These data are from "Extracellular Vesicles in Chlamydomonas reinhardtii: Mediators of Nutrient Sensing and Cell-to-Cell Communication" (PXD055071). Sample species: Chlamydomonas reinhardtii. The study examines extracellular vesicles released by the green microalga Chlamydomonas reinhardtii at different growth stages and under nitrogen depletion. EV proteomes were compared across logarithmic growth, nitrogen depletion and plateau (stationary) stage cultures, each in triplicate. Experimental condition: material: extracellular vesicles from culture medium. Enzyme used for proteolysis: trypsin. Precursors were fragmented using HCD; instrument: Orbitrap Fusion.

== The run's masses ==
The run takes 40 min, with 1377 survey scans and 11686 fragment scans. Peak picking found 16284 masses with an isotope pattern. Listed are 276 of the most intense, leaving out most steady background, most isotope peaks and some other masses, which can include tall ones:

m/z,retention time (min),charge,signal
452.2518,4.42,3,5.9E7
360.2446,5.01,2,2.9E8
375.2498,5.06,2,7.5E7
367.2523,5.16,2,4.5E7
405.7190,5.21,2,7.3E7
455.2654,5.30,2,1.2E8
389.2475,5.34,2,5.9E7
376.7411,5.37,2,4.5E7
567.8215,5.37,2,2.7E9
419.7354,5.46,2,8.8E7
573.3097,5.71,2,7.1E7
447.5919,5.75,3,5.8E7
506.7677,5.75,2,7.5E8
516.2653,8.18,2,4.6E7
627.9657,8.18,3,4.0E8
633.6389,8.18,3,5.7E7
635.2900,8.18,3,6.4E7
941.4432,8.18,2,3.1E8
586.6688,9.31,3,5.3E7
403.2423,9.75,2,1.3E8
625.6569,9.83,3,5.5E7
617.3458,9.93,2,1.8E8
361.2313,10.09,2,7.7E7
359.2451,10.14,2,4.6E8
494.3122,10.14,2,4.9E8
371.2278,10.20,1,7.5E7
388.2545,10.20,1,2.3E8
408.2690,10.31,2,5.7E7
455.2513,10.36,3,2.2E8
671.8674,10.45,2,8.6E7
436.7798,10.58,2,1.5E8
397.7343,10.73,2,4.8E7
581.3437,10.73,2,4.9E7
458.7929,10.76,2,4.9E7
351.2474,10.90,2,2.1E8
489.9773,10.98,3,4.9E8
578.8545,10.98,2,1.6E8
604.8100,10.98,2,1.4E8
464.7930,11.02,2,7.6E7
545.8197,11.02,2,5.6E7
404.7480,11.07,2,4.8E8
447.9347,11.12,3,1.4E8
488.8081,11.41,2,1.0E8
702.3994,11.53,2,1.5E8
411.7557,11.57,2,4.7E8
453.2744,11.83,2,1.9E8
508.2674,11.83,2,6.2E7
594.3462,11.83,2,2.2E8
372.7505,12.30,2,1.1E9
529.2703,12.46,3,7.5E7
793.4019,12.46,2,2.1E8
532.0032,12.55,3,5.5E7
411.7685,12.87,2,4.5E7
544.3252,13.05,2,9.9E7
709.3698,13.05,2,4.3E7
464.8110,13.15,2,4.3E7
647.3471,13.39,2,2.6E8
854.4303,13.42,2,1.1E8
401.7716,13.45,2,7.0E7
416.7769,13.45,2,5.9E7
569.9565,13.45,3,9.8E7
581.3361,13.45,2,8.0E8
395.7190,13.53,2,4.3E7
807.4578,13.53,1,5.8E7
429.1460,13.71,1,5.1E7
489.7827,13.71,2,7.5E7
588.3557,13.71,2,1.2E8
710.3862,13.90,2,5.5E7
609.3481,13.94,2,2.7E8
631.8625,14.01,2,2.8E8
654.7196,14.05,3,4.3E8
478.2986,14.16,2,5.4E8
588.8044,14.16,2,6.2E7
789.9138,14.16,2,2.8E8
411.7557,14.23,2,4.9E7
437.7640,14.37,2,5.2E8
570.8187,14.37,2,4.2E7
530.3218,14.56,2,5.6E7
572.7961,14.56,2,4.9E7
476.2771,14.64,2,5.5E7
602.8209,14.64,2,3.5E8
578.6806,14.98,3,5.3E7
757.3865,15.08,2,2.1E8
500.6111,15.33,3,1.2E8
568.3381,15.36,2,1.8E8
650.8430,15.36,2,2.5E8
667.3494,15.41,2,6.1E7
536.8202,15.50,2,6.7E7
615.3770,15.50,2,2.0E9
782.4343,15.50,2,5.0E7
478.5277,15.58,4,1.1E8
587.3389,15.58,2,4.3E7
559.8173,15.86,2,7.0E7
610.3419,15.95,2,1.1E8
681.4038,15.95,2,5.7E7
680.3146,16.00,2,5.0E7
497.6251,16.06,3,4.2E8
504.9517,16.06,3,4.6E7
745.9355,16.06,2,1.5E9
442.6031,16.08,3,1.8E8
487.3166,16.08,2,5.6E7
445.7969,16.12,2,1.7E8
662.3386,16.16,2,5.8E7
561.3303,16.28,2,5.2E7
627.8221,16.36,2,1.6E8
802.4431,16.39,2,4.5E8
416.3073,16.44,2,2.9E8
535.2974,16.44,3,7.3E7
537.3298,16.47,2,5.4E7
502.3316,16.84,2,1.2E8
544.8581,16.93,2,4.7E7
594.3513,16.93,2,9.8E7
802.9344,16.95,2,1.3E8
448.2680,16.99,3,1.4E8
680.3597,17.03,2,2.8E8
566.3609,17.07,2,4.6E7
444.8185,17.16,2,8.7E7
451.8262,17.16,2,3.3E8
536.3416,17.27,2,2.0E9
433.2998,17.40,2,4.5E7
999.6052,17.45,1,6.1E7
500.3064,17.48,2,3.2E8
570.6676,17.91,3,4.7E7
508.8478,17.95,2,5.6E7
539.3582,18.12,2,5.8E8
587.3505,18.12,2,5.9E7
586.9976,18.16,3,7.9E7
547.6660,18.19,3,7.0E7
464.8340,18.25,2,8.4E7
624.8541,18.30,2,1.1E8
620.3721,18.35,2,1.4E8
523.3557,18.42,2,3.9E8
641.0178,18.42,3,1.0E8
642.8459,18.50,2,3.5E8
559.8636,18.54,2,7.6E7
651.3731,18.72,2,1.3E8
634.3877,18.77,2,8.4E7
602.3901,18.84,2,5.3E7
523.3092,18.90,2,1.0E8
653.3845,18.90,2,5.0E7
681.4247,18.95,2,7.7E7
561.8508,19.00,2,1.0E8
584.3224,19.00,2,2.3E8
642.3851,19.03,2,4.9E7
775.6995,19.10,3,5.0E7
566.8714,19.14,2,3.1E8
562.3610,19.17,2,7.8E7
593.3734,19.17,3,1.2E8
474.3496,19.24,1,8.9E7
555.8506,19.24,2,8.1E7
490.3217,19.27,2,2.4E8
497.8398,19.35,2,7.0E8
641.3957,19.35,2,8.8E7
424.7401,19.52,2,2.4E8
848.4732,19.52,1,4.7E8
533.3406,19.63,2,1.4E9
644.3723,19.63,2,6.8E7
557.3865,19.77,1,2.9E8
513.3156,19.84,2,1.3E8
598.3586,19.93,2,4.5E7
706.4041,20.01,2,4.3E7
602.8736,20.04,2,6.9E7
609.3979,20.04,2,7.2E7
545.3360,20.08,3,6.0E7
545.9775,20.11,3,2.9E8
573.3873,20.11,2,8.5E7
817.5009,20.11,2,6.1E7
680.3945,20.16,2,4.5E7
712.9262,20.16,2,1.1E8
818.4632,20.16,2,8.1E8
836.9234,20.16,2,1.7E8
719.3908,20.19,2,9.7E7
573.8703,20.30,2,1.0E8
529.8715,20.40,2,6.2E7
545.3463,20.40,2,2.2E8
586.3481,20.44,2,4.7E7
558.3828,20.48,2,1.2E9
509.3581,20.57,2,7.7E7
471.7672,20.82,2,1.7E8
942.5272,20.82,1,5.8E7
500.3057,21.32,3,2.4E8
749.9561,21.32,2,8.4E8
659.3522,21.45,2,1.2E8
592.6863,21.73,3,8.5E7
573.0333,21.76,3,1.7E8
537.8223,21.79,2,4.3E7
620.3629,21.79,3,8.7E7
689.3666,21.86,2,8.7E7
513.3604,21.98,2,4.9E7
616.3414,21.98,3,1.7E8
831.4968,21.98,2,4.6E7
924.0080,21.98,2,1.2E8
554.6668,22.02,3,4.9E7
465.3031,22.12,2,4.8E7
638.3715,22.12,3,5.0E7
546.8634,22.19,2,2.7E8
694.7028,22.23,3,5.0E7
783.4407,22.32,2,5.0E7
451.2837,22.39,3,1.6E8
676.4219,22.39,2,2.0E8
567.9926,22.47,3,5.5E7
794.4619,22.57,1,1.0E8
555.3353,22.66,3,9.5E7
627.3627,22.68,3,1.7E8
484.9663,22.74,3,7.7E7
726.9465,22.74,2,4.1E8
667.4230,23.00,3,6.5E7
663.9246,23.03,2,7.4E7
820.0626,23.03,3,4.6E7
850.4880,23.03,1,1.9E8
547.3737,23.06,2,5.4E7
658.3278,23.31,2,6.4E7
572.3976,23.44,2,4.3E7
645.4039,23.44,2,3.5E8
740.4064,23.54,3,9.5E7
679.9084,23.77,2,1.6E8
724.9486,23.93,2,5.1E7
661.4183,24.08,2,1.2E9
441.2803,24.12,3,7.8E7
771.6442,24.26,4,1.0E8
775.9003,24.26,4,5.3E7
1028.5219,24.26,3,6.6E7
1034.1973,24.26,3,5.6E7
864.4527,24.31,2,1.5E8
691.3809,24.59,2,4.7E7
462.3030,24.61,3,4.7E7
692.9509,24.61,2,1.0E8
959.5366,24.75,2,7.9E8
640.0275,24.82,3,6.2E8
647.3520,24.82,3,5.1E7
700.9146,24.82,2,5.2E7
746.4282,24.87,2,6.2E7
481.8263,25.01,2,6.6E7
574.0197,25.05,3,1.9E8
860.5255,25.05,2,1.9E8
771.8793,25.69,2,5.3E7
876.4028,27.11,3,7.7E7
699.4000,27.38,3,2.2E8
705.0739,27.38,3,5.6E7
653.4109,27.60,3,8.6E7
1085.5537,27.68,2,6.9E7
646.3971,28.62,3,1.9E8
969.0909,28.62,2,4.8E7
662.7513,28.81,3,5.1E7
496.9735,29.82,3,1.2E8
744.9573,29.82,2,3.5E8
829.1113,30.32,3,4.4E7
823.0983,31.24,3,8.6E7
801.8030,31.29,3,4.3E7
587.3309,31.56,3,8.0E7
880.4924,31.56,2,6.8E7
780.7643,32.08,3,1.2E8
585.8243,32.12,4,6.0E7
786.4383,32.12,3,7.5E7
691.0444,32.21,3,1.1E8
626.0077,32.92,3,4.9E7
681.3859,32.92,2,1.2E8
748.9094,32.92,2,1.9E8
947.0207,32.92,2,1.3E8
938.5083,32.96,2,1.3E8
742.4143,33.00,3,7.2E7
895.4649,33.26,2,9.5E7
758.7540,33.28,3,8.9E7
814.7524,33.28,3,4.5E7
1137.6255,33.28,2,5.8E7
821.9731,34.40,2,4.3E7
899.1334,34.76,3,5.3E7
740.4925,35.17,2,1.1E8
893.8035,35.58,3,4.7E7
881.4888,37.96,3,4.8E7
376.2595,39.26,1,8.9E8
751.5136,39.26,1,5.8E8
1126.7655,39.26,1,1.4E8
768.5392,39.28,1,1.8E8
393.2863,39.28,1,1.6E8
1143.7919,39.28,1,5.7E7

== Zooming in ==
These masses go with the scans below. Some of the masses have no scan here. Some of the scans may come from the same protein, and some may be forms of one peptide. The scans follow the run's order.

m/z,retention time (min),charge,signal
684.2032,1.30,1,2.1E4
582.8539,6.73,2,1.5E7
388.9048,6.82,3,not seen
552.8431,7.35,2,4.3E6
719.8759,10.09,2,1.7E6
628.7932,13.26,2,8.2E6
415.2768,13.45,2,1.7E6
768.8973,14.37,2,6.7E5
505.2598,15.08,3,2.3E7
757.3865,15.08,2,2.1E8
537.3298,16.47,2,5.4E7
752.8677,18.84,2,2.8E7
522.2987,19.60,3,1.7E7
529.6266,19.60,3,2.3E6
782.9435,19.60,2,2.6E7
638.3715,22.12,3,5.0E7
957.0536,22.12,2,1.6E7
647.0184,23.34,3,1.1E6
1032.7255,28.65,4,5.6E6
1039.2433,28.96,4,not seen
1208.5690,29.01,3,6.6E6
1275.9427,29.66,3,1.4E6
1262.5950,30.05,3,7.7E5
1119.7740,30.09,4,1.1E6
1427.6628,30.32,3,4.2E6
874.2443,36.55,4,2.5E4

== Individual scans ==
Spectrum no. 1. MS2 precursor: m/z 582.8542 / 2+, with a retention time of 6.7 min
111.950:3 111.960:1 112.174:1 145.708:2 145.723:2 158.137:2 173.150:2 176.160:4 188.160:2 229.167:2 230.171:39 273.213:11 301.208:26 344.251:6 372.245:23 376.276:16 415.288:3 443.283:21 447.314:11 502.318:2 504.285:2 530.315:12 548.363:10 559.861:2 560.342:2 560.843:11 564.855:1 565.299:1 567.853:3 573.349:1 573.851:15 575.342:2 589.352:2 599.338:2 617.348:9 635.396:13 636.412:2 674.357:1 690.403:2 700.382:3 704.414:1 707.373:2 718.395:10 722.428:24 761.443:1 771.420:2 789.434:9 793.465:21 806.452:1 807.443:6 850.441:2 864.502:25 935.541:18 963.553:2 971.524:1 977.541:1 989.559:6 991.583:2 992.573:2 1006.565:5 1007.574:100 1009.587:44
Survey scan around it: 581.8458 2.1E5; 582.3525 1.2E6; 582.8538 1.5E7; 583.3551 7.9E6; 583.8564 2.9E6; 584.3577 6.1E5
Best match: [TMT6plex]-AAASSTAK[TMT6plex], probability 0.99
Peak identities: tag ion 230.171; a1 273.213; b1 301.208; a2 344.251; b2 372.245; y1 376.276; a3 415.288; b3 443.283; y2 447.314; a4 502.318; b4 530.315; y3 548.363; prec-H2O++ 573.851; a5 589.352; b5-H2O 599.338; b5 617.348; y4 635.396; a6 690.403; b6-H2O 700.382; y5-H2O 704.414; b6 718.395; y5 722.428; a7 761.443; b7-H2O 771.420; b7 789.434; y6 793.465; y7 864.502

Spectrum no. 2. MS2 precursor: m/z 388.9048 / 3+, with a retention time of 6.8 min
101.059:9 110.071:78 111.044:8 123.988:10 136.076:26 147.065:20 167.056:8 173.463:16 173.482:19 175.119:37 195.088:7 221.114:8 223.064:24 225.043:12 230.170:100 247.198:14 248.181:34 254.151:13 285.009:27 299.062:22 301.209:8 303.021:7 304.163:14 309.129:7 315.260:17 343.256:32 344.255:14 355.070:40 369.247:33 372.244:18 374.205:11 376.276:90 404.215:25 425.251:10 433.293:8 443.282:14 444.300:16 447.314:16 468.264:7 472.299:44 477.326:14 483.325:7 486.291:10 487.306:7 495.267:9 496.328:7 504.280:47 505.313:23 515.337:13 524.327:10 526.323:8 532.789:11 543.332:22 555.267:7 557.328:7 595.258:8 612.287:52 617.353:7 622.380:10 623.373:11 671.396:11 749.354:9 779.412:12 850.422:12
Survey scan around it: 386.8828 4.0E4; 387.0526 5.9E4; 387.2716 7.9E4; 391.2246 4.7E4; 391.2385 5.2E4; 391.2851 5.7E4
Same neutral mass as scan 1, in a different charge state and at about the same time. Shared peaks include that scan's b1, b2, b3, b5, y1 and y2.
Best match: [TMT6plex]-AAASSTAK[TMT6plex], probability 0.90
Peak identities: tag ion 230.170; b1 301.209; a2 344.255; b2 372.244; y1 376.276; b3 443.282; y2 447.314; b5 617.353

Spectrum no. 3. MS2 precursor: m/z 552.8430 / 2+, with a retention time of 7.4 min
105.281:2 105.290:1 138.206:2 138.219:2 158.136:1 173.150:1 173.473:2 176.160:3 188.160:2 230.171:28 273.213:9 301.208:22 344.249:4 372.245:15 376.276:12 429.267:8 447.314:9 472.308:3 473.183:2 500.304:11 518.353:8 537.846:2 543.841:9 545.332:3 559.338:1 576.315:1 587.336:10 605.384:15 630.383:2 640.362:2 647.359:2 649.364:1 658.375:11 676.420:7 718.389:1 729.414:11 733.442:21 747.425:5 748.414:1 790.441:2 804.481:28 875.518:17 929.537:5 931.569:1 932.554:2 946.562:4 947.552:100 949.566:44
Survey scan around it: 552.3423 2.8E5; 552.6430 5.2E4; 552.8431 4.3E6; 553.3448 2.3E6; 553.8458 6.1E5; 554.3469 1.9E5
Best match: [TMT6plex]-AAGASAAK[TMT6plex], probability 0.98
Peak identities: tag ion 230.171; a1 273.213; b1 301.208; a2 344.249; b2 372.245; y1 376.276; b3 429.267; y2 447.314; a4 472.308; b4 500.304; y3 518.353; prec-H2O++ 543.841; a5 559.338; b5 587.336; y4 605.384; a6 630.383; b6-H2O 640.362; b6 658.375; y5 676.420; b7 729.414; y6 733.442; y7 804.481

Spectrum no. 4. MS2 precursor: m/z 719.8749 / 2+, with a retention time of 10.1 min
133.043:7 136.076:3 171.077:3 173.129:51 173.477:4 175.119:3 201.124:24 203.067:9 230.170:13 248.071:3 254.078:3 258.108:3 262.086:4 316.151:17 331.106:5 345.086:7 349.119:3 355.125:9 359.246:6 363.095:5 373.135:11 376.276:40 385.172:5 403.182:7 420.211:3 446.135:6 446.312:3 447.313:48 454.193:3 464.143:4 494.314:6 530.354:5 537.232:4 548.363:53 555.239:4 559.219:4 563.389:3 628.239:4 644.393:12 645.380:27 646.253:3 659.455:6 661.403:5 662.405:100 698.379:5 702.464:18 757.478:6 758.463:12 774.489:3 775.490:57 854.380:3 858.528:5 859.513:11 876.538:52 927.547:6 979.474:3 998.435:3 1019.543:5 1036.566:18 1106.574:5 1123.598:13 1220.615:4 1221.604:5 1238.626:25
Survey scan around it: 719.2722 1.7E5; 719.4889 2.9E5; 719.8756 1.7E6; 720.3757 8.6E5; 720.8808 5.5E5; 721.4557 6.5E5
Best match: TVDSC[Carbamidomethyl]TLNTAK[TMT6plex], probability 0.99
Peak identities: imm C(cam) 133.043; a2 173.129; b2 201.124; DS internal 203.067; tag ion 230.170; SC[Carbamidomethyl] internal 248.071; C[Carbamidomethyl]T internal 262.086; b3 316.151; SC[Carbamidomethyl]T-H2O internal 331.106; DSC[Carbamidomethyl]-H2O internal 345.086; SC[Carbamidomethyl]T internal 349.119; y1-NH3 359.246; DSC[Carbamidomethyl] internal 363.095; y1 376.276; b4-H2O 385.172; b4 403.182; y2 447.313; DSC[Carbamidomethyl]T internal 464.143; y3-H2O 530.354; y3 548.363; y4-H2O 644.393; y4-NH3 645.380; b6-H2O 646.253; y4 662.405; y5-H2O 757.478; y5-NH3 758.463; y5 775.490; y6-H2O 858.528; y6-NH3 859.513; y6 876.538; y7-NH3 1019.543; y7 1036.566; y8-NH3 1106.574; y8 1123.598; y9-H2O 1220.615; y9-NH3 1221.604; y9 1238.626

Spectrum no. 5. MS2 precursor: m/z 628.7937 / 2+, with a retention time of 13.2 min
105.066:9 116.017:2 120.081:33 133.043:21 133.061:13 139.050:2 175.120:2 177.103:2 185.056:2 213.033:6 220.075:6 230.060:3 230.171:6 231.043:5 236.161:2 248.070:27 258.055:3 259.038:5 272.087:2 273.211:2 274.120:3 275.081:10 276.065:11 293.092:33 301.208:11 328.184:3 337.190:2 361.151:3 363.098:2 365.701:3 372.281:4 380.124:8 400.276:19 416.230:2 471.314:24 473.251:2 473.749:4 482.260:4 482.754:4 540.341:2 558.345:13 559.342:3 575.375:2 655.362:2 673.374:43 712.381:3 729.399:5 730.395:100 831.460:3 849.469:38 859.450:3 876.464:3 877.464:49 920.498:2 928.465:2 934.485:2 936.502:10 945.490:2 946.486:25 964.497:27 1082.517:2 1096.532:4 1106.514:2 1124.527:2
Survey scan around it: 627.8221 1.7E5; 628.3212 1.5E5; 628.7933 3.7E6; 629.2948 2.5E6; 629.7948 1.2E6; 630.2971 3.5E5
Best match: [TMT6plex]-AVASDGFSC[Carbamidomethyl]N, probability 0.99
Peak identities: imm F 120.081; imm C(cam) 133.043; y1 133.061; SC[Carbamidomethyl]-CO internal 220.075; SC[Carbamidomethyl]-H2O internal 230.060; tag ion 230.171; SC[Carbamidomethyl] internal 248.070; a1 273.211; y2-H2O 275.081; y2-NH3 276.065; y2 293.092; b1 301.208; y3-NH3 363.098; a2 372.281; y3 380.124; b2 400.276; b3 471.314; b4-H2O 540.341; b4 558.345; b5-H2O 655.362; b5 673.374; b6-H2O 712.381; b6 730.395; a7 849.469; b7-H2O 859.450; b7 877.464; a8 936.502; b8-H2O 946.486; b8 964.497; a9 1096.532; b9-H2O 1106.514; b9 1124.527

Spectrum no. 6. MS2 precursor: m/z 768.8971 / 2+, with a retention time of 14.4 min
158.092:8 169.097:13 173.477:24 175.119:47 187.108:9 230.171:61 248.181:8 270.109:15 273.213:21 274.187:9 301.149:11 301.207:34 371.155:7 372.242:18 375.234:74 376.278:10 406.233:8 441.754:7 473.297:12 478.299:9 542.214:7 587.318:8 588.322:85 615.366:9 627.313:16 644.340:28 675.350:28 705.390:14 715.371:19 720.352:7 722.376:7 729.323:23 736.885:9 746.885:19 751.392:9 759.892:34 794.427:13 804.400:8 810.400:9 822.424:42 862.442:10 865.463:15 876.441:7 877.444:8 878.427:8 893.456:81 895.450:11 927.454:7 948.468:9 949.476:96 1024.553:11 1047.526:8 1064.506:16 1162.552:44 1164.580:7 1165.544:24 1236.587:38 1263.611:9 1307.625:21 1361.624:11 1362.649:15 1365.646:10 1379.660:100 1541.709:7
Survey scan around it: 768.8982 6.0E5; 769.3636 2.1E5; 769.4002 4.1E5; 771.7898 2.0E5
Best match: [TMT6plex]-AATDSFAPGDTVR, probability 0.99
Peak identities: y1-NH3 158.092; AP internal 169.097; y1 175.119; tag ion 230.171; PGD internal 270.109; a1 273.213; y2 274.187; b1 301.207; PGDT internal 371.155; b2 372.242; y3 375.234; b3 473.297; b4 588.322; y6-NH3 627.313; y6 644.340; b5 675.350; y7 715.371; prec-H2O++ 759.892; a6 794.427; b6-H2O 804.400; b6 822.424; y8 862.442; a7 865.463; b7 893.456; y9 949.476; b9 1047.526; y10 1064.506; b10 1162.552; y11 1165.544; y12 1236.587; b11 1263.611; b12 1362.649

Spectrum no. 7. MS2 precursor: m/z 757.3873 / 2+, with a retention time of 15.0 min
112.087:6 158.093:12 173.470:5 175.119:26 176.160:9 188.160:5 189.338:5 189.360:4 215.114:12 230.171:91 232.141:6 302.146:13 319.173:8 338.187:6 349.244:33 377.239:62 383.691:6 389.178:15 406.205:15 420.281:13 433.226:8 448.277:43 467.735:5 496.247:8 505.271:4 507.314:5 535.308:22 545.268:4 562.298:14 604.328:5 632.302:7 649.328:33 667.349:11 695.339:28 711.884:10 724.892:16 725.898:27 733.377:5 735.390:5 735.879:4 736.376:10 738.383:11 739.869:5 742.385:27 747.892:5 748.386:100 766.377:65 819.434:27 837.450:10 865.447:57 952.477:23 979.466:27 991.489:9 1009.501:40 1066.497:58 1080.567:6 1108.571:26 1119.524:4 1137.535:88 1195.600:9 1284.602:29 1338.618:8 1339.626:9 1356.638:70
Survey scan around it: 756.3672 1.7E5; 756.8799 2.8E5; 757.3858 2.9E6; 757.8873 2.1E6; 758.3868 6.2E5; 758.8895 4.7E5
Best match: [TMT6plex]-FASC[Carbamidomethyl]AVSGVSSGR, probability 0.99
Peak identities: imm R-NH3 112.087; y1-NH3 158.093; y1 175.119; y2-NH3 215.114; tag ion 230.171; y2 232.141; y3-NH3 302.146; y3 319.173; a1 349.244; b1 377.239; y4-NH3 389.178; y4 406.205; a2 420.281; b2 448.277; y5 505.271; a3 507.314; b3 535.308; y6-NH3 545.268; y6 562.298; y7-NH3 632.302; y7 649.328; a4 667.349; b4 695.339; a5 738.383; b5 766.377; y9 819.434; a6 837.450; b6 865.447; b7 952.477; y10 979.466; b8-H2O 991.489; b8 1009.501; y11 1066.497; a9 1080.567; b9 1108.571; y12-H2O 1119.524; y12 1137.535; b10 1195.600

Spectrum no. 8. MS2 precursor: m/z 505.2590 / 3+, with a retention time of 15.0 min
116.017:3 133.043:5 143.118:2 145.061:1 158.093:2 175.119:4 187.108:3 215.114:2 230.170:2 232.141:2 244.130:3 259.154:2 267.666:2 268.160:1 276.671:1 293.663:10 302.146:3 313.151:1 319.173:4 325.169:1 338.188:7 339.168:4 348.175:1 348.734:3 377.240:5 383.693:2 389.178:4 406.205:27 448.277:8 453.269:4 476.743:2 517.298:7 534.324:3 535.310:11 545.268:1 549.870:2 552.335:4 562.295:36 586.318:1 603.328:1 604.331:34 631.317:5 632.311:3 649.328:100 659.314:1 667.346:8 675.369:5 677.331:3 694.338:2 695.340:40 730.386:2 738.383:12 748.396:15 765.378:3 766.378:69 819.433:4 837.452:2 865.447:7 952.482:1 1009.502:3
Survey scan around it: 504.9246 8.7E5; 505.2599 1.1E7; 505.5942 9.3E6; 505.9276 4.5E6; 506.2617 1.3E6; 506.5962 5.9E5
The same neutral mass as scan 7, in a different charge state and at about the same time. Recurring here: that scan's b8, y1, y2, y3, y4, y6, y7 and y9.
Best match: [TMT6plex]-FASC[Carbamidomethyl]AVSGVSSGR, probability 0.99
Peak identities: imm C(cam) 133.043; SG internal 145.061; y1-NH3 158.093; y1 175.119; VS internal 187.108; y2-NH3 215.114; tag ion 230.170; y2 232.141; VSG internal 244.130; y3-NH3 302.146; y3 319.173; y7++ 325.169; b1 377.240; y4-NH3 389.178; y4 406.205; b2 448.277; b3-H2O 517.298; b3 535.310; y6-NH3 545.268; y6 562.295; y7-H2O 631.317; y7 649.328; a4 667.346; b4-H2O 677.331; b4 695.340; y8-H2O 730.386; a5 738.383; y8 748.396; b5 766.378; y9 819.433; a6 837.452; b6 865.447; b7 952.482; b8 1009.502

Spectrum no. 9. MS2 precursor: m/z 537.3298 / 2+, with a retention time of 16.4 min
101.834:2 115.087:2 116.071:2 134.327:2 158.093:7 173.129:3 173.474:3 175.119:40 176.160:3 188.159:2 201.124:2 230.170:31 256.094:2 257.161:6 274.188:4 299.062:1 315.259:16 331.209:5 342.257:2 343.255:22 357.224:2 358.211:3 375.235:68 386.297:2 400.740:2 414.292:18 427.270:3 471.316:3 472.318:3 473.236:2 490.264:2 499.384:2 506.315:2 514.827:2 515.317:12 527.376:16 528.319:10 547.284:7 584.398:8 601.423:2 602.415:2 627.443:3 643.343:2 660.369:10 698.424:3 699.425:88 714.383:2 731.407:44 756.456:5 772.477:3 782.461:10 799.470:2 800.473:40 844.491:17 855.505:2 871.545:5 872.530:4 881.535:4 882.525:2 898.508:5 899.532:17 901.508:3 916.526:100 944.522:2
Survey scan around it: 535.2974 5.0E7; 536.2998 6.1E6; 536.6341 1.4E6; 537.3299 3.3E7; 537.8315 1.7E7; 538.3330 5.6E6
Best match: [TMT6plex]-IAIGDTVR, probability 0.99
Peak identities: y1-NH3 158.093; TV-CO internal 173.129; y1 175.119; TV internal 201.124; tag ion 230.170; y2-NH3 257.161; y2 274.188; a1 315.259; b1 343.255; y3-H2O 357.224; y3-NH3 358.211; y3 375.235; a2 386.297; b2 414.292; y4-NH3 473.236; y4 490.264; a3 499.384; b3 527.376; y5 547.284; b4 584.398; y6-NH3 643.343; y6 660.369; b5 699.425; y7-NH3 714.383; y7 731.407; a6 772.477; b6-H2O 782.461; b6 800.473; b7-H2O 881.535

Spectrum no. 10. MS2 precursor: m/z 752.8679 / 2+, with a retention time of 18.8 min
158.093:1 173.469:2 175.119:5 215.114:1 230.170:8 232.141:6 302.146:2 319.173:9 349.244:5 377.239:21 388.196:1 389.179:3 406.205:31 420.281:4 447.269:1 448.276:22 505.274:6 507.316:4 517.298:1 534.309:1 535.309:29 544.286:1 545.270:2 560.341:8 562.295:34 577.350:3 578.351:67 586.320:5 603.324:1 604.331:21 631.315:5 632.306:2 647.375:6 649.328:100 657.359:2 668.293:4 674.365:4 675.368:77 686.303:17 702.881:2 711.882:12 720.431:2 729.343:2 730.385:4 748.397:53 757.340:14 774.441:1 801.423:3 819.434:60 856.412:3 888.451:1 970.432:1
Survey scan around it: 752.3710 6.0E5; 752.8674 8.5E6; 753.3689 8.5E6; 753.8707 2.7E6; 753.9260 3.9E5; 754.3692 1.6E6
Against scan 8, this peptide measures about 9.03 Da lighter. Shared peaks include that scan's y1, y2, y3, y4, y6, y7, y8 and y9. Shifted by that mass: scan 8's b4 to 686.303, b5 to 757.340, b6 to 856.412.
Best match: [TMT6plex]-FASC[Trioxidation]AVSGVSSGR, probability 0.90
Peak identities: y1-NH3 158.093; y1 175.119; y2-NH3 215.114; tag ion 230.170; y2 232.141; y3-NH3 302.146; y3 319.173; a1 349.244; b1 377.239; y4-H2O 388.196; y4-NH3 389.179; y4 406.205; a2 420.281; b2 448.276; y5 505.274; a3 507.316; b3-H2O 517.298; b3 535.309; y6-H2O 544.286; y6-NH3 545.270; y6 562.295; y7-H2O 631.315; y7-NH3 632.306; y7 649.328; b4-H2O 668.293; b4 686.303; a5 729.343; y8-H2O 730.385; y8 748.397; b5 757.340; y9-H2O 801.423; y9 819.434; b6 856.412; y10 970.432

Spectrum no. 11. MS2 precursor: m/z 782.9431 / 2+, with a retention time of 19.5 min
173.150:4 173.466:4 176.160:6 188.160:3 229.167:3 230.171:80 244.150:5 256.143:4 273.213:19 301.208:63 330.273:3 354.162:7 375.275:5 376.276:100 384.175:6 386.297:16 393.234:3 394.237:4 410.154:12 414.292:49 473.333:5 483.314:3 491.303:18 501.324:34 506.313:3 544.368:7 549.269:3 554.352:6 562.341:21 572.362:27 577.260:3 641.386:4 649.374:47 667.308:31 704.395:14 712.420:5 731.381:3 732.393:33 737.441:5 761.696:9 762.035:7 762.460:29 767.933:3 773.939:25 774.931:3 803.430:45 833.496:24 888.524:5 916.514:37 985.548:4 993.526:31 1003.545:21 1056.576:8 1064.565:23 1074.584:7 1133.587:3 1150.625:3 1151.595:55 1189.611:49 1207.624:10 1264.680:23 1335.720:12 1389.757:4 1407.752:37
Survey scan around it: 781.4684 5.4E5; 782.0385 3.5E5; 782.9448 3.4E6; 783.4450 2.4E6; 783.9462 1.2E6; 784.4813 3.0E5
Best match: [TMT6plex]-AISAC[Carbamidomethyl]ALSADK[TMT6plex], probability 0.99
Peak identities: tag ion 230.171; a1 273.213; b1 301.208; y1 376.276; a2 386.297; b2 414.292; a3 473.333; b3-H2O 483.314; y2 491.303; b3 501.324; a4 544.368; b4-H2O 554.352; y3 562.341; b4 572.362; y4 649.374; a5 704.395; b5 732.393; y5 762.460; prec-H2O++ 773.939; b6 803.430; y6 833.496; a7 888.524; b7 916.514; y7 993.526; b8 1003.545; b9-H2O 1056.576; y8 1064.565; b9 1074.584; y9-H2O 1133.587; y9 1151.595; b10 1189.611; y10 1264.680

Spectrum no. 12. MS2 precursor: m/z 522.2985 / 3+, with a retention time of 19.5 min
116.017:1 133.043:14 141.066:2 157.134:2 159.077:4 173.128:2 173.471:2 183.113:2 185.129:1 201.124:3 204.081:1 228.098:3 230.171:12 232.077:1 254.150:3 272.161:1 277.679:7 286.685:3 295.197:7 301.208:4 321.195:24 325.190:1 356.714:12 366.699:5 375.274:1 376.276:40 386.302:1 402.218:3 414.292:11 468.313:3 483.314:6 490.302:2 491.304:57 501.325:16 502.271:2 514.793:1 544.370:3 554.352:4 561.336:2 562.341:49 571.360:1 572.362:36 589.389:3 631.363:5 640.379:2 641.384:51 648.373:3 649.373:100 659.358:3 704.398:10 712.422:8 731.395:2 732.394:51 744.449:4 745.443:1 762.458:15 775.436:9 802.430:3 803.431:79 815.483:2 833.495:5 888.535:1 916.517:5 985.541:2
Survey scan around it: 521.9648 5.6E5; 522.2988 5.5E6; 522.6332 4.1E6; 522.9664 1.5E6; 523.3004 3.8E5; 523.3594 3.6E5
Same neutral mass as scan 11, at another charge and at about the same time. The peaks in common include that scan's b6, b7, y1, y2, y3, y4, y5 and y6.
Best match: [TMT6plex]-AISAC[Carbamidomethyl]ALSADK[TMT6plex], probability 0.99
Peak identities: imm C(cam) 133.043; SA-H2O internal 141.066; AL-CO internal 157.134; SA internal 159.077; IS-CO internal 173.128; IS-H2O internal 183.113; AL internal 185.129; IS internal 201.124; AC[Carbamidomethyl]-CO internal 204.081; tag ion 230.171; AC[Carbamidomethyl] internal 232.077; ISA-H2O internal 254.150; ISA internal 272.161; b1 301.208; y4++ 325.190; y1 376.276; a2 386.302; b2 414.292; b3-H2O 483.314; y2 491.304; b3 501.325; a4 544.370; b4-H2O 554.352; y3 562.341; b4 572.362; y4-H2O 631.363; y4 649.373; a5 704.398; b5 732.394; y5-H2O 744.449; y5 762.458; a6 775.436; b6 803.431; y6-H2O 815.483; y6 833.495; b7 916.517; b8-H2O 985.541

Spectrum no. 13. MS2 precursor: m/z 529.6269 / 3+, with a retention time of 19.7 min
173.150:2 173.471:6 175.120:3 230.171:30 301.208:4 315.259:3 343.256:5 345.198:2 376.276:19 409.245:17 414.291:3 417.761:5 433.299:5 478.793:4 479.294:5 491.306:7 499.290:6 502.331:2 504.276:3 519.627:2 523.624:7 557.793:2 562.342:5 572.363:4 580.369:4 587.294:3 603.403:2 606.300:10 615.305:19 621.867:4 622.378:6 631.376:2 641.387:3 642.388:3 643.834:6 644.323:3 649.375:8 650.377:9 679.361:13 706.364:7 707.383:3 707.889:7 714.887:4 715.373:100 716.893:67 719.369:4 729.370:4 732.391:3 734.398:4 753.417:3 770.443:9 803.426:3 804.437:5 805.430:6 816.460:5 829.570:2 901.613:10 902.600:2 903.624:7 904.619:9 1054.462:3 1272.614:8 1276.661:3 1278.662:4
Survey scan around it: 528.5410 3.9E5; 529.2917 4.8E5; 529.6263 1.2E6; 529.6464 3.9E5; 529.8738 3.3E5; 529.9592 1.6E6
Best match: unidentified

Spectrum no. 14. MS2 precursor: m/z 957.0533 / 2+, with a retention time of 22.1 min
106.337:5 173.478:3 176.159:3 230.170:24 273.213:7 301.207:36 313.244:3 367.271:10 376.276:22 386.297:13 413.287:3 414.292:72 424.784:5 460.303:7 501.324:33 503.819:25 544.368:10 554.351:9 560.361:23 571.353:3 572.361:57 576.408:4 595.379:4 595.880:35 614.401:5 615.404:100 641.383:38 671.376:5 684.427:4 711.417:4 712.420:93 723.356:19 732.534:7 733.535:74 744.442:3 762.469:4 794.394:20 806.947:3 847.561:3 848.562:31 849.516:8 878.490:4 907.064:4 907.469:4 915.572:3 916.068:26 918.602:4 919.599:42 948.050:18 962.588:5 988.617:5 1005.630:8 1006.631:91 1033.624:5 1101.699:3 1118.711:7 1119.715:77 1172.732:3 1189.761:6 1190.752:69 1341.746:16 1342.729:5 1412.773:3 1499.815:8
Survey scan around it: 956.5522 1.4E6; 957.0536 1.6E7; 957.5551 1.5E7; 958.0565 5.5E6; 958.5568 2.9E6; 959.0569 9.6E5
Compared with scan 12, the neutral mass is about 348.22 Da heavier. Shared peaks include that scan's b1, b2, b3, b4 and y1.
Best match: [TMT6plex]-AISAC[Trioxidation]ALSADK[TMT6plex]K[TMT6plex], probability 0.90
Peak identities: tag ion 230.170; a1 273.213; b1 301.207; y1 376.276; a2 386.297; b2 414.292; b3 501.324; a4 544.368; b4-H2O 554.351; y6++ 560.361; b4 572.361; y7++ 595.880; y8++ 671.376; b5 723.356; y2 733.535; b6 794.394; y11++ 806.947; y3 848.562; b7 907.469; y4 919.599; prec-H2O++ 948.050; y5-H2O 988.617; y5 1006.631; y6-H2O 1101.699; y6 1119.715; y7-H2O 1172.732; y7 1190.752; y8 1341.746; y9 1412.773; y10 1499.815

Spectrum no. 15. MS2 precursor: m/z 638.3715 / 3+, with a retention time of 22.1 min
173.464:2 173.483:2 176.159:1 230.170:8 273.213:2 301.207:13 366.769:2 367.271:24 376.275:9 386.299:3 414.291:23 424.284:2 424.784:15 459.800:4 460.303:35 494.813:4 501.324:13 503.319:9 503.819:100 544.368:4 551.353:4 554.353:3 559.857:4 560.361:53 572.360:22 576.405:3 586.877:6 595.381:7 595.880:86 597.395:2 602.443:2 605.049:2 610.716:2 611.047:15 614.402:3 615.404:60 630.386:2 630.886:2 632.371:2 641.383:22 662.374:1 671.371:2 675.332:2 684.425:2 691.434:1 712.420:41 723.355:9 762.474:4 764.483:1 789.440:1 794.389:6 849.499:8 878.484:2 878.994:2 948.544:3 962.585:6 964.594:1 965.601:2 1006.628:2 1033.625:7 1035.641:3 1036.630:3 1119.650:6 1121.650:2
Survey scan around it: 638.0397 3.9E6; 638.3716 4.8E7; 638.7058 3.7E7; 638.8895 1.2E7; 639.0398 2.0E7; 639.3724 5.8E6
Same neutral mass as scan 14, at another charge and at about the same time. Recurring here: that scan's b4, b5, b6, y1, y5, y6++, y7++ and y8++.
Best match: [TMT6plex]-AISAC[Trioxidation]ALSADK[TMT6plex]K[TMT6plex], probability 0.90
Peak identities: tag ion 230.170; a1 273.213; b1 301.207; y2++ 367.271; y1 376.275; a2 386.299; b2 414.291; y3++ 424.784; y4++ 460.303; y5-H2O++ 494.813; b3 501.324; y5++ 503.819; a4 544.368; y6-H2O++ 551.353; b4-H2O 554.353; y6++ 560.361; b4 572.360; y7-H2O++ 586.877; y7++ 595.880; prec-H2O+++ 632.371; y8-H2O++ 662.374; y8++ 671.371; b5 723.355; b6 794.389; y5 1006.628

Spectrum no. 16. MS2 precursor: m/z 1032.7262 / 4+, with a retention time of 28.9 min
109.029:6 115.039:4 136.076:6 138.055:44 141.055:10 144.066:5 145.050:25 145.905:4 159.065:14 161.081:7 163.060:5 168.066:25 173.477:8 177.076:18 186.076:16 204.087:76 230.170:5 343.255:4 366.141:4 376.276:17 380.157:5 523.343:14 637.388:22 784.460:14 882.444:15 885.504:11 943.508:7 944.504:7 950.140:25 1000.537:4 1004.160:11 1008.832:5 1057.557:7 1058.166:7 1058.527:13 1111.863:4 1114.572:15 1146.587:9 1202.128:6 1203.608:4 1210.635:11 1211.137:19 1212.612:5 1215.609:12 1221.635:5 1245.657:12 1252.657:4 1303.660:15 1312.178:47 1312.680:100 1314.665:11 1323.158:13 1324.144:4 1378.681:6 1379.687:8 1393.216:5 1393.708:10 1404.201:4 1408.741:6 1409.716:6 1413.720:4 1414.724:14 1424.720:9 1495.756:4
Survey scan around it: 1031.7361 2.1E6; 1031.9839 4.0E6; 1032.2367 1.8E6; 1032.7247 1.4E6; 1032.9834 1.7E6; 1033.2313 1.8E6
Best match: [TMT6plex]-LLGN[Glycan:HexNAc6Hex3]TTDVYASGDTFNFK[TMT6plex] picked at isotope +2, probability 0.90
Peak identities: imm Y 136.076; HexNAc fragment oxonium 138.055; HexNAc fragment oxonium 144.066; HexNAc-2H2O oxonium 168.066; HexNAc-H2O oxonium 186.076; HexNAc oxonium 204.087; tag ion 230.170; b1 343.255; HexHexNAc oxonium 366.141; y1 376.276; y2 523.343; y3 637.388; y4 784.460; y5 885.504; y6 1000.537; y7 1057.557; Y0++ 1211.137; y9 1215.609; Y1++ 1312.680; y10 1378.681; y10 13C 1379.687

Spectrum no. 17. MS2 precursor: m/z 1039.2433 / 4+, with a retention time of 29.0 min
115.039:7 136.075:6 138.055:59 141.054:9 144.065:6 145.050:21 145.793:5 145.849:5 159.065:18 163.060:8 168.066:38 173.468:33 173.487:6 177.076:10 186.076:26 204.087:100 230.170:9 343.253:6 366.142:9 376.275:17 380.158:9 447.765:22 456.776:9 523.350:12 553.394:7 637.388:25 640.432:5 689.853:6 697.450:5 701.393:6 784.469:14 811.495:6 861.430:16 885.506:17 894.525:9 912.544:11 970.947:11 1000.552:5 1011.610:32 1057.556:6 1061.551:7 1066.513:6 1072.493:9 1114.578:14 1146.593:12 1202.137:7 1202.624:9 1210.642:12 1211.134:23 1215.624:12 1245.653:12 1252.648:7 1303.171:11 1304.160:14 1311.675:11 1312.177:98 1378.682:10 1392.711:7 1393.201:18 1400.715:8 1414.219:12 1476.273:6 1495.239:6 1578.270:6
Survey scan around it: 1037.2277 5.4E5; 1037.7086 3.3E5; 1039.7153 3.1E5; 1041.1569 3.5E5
Best match: none found

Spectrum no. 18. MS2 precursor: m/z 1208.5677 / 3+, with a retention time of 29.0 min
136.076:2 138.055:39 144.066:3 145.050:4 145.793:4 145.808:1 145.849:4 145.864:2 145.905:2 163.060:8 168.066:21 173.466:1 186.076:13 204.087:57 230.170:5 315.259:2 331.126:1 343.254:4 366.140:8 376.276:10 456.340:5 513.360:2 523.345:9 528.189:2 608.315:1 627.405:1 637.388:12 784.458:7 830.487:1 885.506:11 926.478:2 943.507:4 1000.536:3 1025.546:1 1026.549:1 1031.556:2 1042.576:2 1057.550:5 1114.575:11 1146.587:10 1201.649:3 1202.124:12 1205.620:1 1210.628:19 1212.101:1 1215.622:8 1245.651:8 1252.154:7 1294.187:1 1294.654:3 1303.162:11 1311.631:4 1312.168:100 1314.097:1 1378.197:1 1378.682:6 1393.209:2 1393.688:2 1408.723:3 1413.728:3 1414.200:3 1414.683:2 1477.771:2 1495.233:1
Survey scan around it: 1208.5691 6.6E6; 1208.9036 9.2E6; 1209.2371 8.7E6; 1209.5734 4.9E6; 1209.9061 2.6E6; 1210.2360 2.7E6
Best match: unidentified

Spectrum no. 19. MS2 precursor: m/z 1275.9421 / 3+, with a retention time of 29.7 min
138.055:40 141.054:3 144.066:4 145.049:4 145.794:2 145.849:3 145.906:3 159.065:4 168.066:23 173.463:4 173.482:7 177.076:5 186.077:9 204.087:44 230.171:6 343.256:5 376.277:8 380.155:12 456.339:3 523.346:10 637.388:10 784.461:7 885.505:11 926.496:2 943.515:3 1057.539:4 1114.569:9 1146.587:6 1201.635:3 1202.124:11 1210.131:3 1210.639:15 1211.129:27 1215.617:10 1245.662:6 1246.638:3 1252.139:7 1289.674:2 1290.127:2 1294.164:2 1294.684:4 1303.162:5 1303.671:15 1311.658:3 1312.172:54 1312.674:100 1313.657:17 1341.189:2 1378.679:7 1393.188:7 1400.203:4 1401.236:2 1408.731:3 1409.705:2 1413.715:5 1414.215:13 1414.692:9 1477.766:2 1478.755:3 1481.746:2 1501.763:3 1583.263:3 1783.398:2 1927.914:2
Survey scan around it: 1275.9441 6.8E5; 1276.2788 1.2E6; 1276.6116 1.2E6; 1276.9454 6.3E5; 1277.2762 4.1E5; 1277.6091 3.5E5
Best match: [TMT6plex]-LLGNTTDVYASGDTFNFK[TMT6plex] with an N-glycan of about 1404 Da, composition not settled, taking the precursor as the M+1 isotope peak, probability 0.90
Peak identities: HexNAc fragment oxonium 138.055; HexNAc fragment oxonium 144.066; HexNAc-2H2O oxonium 168.066; HexNAc-H2O oxonium 186.077; HexNAc oxonium 204.087; tag ion 230.171; b1 343.256; y1 376.277; b2 456.339; y2 523.346; y3 637.388; y4 784.461; y5 885.505; y7 1057.539; Y0++ 1211.129; y9 1215.617; Y1++ 1312.674; y10 1378.679; Y2++ 1414.215; y11 1477.766

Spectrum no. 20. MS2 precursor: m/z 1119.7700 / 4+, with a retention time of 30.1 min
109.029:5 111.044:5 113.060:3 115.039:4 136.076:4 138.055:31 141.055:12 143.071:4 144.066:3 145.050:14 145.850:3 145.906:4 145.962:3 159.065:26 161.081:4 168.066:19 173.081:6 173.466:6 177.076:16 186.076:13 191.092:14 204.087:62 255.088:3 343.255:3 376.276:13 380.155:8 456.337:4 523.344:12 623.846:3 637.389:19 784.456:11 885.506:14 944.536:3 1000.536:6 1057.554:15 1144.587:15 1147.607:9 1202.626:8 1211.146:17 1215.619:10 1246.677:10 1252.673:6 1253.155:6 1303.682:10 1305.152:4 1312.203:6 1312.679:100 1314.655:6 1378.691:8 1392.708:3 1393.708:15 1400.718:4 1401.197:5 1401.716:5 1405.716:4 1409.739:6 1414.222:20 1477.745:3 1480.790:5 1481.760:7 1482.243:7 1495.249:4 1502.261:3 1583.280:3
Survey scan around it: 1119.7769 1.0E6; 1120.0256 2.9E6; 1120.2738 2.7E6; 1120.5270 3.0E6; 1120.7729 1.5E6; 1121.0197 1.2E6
Best match: [TMT6plex]-LLGN[Glycan:HexNAc7Hex3Fuc1]TTDVYASGDTFNFK[TMT6plex] picked at isotope +1, probability 0.90
Peak identities: imm Y 136.076; HexNAc fragment oxonium 138.055; HexNAc fragment oxonium 144.066; HexNAc-2H2O oxonium 168.066; HexNAc-H2O oxonium 186.076; HexNAc oxonium 204.087; b1 343.255; y1 376.276; b2 456.337; y2 523.344; y3 637.389; y4 784.456; y5 885.506; b7 944.536; y6 1000.536; y7 1057.554; y8 1144.587; Y0++ 1211.146; y9 1215.619; Y1++ 1312.679; y10 1378.691; Y2++ 1414.222; y11 1477.745; Y3++ 1495.249

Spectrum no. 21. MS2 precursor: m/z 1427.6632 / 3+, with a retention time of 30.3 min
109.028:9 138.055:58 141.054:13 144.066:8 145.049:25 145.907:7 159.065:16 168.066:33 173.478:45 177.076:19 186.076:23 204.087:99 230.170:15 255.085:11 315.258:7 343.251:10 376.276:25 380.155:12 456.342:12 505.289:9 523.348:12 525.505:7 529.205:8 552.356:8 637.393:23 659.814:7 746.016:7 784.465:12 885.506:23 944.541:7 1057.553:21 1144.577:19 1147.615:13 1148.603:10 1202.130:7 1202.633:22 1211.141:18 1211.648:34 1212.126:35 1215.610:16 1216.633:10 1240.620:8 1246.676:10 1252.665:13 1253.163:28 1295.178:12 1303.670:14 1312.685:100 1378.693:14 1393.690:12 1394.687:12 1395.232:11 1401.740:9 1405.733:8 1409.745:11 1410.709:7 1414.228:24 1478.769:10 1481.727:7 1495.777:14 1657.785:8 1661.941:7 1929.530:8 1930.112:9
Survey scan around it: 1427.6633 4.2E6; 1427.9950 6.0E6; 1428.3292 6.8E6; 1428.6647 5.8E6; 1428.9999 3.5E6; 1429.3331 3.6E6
Best match: [TMT6plex]-LLGNTTDVYASGDTFNFK[TMT6plex] with an N-glycan of about 1858 Da, composition not settled, taking the precursor as the M+2 isotope peak, probability 0.90
Peak identities: HexNAc fragment oxonium 138.055; HexNAc fragment oxonium 144.066; HexNAc-2H2O oxonium 168.066; HexNAc-H2O oxonium 186.076; HexNAc oxonium 204.087; tag ion 230.170; a1 315.258; b1 343.251; y1 376.276; b2 456.342; y2 523.348; y3 637.393; y4 784.465; y5 885.506; b7 944.541; y7 1057.553; y8 1144.577; Y0++ 1211.141; Y0++ 13C 1211.648; y9 1215.610; Y1++ 1312.685; y10 1378.693; Y2++ 1414.228

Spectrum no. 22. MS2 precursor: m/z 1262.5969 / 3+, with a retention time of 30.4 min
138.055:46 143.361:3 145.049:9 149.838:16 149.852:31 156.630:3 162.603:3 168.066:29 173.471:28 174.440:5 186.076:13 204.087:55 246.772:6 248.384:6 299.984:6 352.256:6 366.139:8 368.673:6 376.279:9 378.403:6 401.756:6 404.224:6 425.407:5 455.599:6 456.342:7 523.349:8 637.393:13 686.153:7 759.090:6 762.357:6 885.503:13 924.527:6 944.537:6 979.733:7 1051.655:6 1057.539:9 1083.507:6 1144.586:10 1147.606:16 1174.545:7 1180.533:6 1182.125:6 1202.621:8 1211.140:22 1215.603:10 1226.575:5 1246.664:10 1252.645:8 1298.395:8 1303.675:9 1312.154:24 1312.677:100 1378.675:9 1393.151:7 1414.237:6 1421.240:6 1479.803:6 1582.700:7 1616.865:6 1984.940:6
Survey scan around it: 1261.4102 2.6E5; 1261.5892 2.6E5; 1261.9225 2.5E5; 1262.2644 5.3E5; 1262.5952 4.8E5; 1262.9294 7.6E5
Best match: [TMT6plex]-LLGNTTDVYASGDTFNFK[TMT6plex] carrying about 1362 Da of N-glycan of unsettled composition, taking the precursor as the M+2 isotope peak, probability 0.90
Peak identities: HexNAc fragment oxonium 138.055; HexNAc-2H2O oxonium 168.066; HexNAc-H2O oxonium 186.076; HexNAc oxonium 204.087; HexHexNAc oxonium 366.139; y1 376.279; b2 456.342; y2 523.349; y3 637.393; y5 885.503; b7 944.537; y7 1057.539; y8 1144.586; Y0++ 1211.140; y9 1215.603; Y1++ 1312.677; y10 1378.675; Y2++ 1414.237

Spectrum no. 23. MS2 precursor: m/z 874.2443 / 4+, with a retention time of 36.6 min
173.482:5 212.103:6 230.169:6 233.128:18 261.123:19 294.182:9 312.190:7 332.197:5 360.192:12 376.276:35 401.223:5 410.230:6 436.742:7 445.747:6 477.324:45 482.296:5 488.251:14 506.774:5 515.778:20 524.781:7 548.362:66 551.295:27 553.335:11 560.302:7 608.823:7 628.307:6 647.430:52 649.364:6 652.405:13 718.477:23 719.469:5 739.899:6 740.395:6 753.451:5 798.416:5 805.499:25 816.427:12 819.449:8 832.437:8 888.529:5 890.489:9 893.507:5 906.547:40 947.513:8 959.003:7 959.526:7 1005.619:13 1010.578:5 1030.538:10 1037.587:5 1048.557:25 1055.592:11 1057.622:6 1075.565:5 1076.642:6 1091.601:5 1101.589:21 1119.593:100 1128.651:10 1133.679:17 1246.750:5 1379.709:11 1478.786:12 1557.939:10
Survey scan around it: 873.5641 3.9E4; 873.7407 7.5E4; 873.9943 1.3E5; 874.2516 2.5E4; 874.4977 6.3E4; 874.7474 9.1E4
Best match: [TMT6plex]-LLM[Oxidation]DTAGTAPYVQGTAVPITLGAVTSAVATK[TMT6plex] picked at isotope +2, probability 0.99
Peak identities: tag ion 230.169; PY-CO internal 233.128; PY internal 261.123; PIT-H2O internal 294.182; PIT internal 312.190; PYV internal 360.192; y1 376.276; y2 477.324; PITLG internal 482.296; PYVQ internal 488.251; y3 548.362; PITLGA internal 553.335; y4 647.430; y6 805.499; b5 819.449; y7-H2O 888.529; b6 890.489; y7 906.547; b7 947.513; y8 1005.619; b8-H2O 1030.538; b8 1048.557; b9-CH4SO 1055.592; a9 1091.601; b9-H2O 1101.589; b9 1119.593; y10 1133.679; y11 1246.750; b11 1379.709; b12 1478.786; y14 1557.939

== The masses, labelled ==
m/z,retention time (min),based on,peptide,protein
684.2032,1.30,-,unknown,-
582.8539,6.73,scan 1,[TMT6plex]-AAASSTAK[TMT6plex],Uncharacterized protein (A0A2K3CNK7)
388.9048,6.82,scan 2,[TMT6plex]-AAASSTAK[TMT6plex],Uncharacterized protein (A0A2K3CNK7)
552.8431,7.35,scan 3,[TMT6plex]-AAGASAAK[TMT6plex],Uncharacterized protein (A0A2K3CNK7)
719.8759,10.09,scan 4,TVDSC[Carbamidomethyl]TLNTAK[TMT6plex],Uncharacterized protein (A0A2K3CNK7)
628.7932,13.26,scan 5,[TMT6plex]-AVASDGFSC[Carbamidomethyl]N,Uncharacterized protein (A0A2K3CNK7)
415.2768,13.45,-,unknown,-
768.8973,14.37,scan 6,[TMT6plex]-AATDSFAPGDTVR,Uncharacterized protein (A0A2K3CNK7)
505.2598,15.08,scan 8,[TMT6plex]-FASC[Carbamidomethyl]AVSGVSSGR,Uncharacterized protein (A0A2K3CNK7)
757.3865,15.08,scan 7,[TMT6plex]-FASC[Carbamidomethyl]AVSGVSSGR,Uncharacterized protein (A0A2K3CNK7)
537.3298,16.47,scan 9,[TMT6plex]-IAIGDTVR,Uncharacterized protein (A0A2K3CNK7)
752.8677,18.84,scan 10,[TMT6plex]-FASC[Trioxidation]AVSGVSSGR,Uncharacterized protein (A0A2K3CNK7)
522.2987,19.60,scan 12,[TMT6plex]-AISAC[Carbamidomethyl]ALSADK[TMT6plex],Uncharacterized protein (A0A2K3CNK7)
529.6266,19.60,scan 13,unknown,-
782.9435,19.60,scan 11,[TMT6plex]-AISAC[Carbamidomethyl]ALSADK[TMT6plex],Uncharacterized protein (A0A2K3CNK7)
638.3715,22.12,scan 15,[TMT6plex]-AISAC[Trioxidation]ALSADK[TMT6plex]K[TMT6plex],Uncharacterized protein (A0A2K3CNK7)
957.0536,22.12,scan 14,[TMT6plex]-AISAC[Trioxidation]ALSADK[TMT6plex]K[TMT6plex],Uncharacterized protein (A0A2K3CNK7)
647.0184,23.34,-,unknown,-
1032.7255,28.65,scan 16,[TMT6plex]-LLGN[Glycan:HexNAc6Hex3]TTDVYASGDTFNFK[TMT6plex] picked at isotope +2,Uncharacterized protein (A0A2K3CNK7)
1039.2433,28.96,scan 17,unknown,-
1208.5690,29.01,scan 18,unknown,-
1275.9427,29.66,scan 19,"[TMT6plex]-LLGNTTDVYASGDTFNFK[TMT6plex] with an N-glycan of about 1404 Da, composition not settled, taking the precursor as the M+1 isotope peak",Uncharacterized protein (A0A2K3CNK7)
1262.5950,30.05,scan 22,"[TMT6plex]-LLGNTTDVYASGDTFNFK[TMT6plex] plus an N-glycan near 1362 Da; its composition is open, taking the precursor as the M+2 isotope peak",Uncharacterized protein (A0A2K3CNK7)
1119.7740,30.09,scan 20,[TMT6plex]-LLGN[Glycan:HexNAc7Hex3Fuc1]TTDVYASGDTFNFK[TMT6plex] picked at isotope +1,Uncharacterized protein (A0A2K3CNK7)
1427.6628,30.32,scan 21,"[TMT6plex]-LLGNTTDVYASGDTFNFK[TMT6plex] carrying about 1858 Da of N-glycan of unsettled composition, taking the precursor as the M+2 isotope peak",Uncharacterized protein (A0A2K3CNK7)
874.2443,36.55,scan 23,[TMT6plex]-LLM[Oxidation]DTAGTAPYVQGTAVPITLGAVTSAVATK[TMT6plex] picked at isotope +2,Uncharacterized protein (A0A2K3CNK7)

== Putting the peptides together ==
- Scans 1, 2, 3, 4, 5, 6, 7, 8, 9, 10, 11, 12, 14, 15, 16, 19, 20, 21, 22 and 23: 11 peptides of Uncharacterized protein (CHLRE_18g750047v5, A0A2K3CNK7). These scans cover residues 173-180, 383-390, 495-506, 894-903, 1021-1031, 1346-1358, 1366-1383, 1594-1606, 1614-1644 and 1818-1825 of its 4534 residues.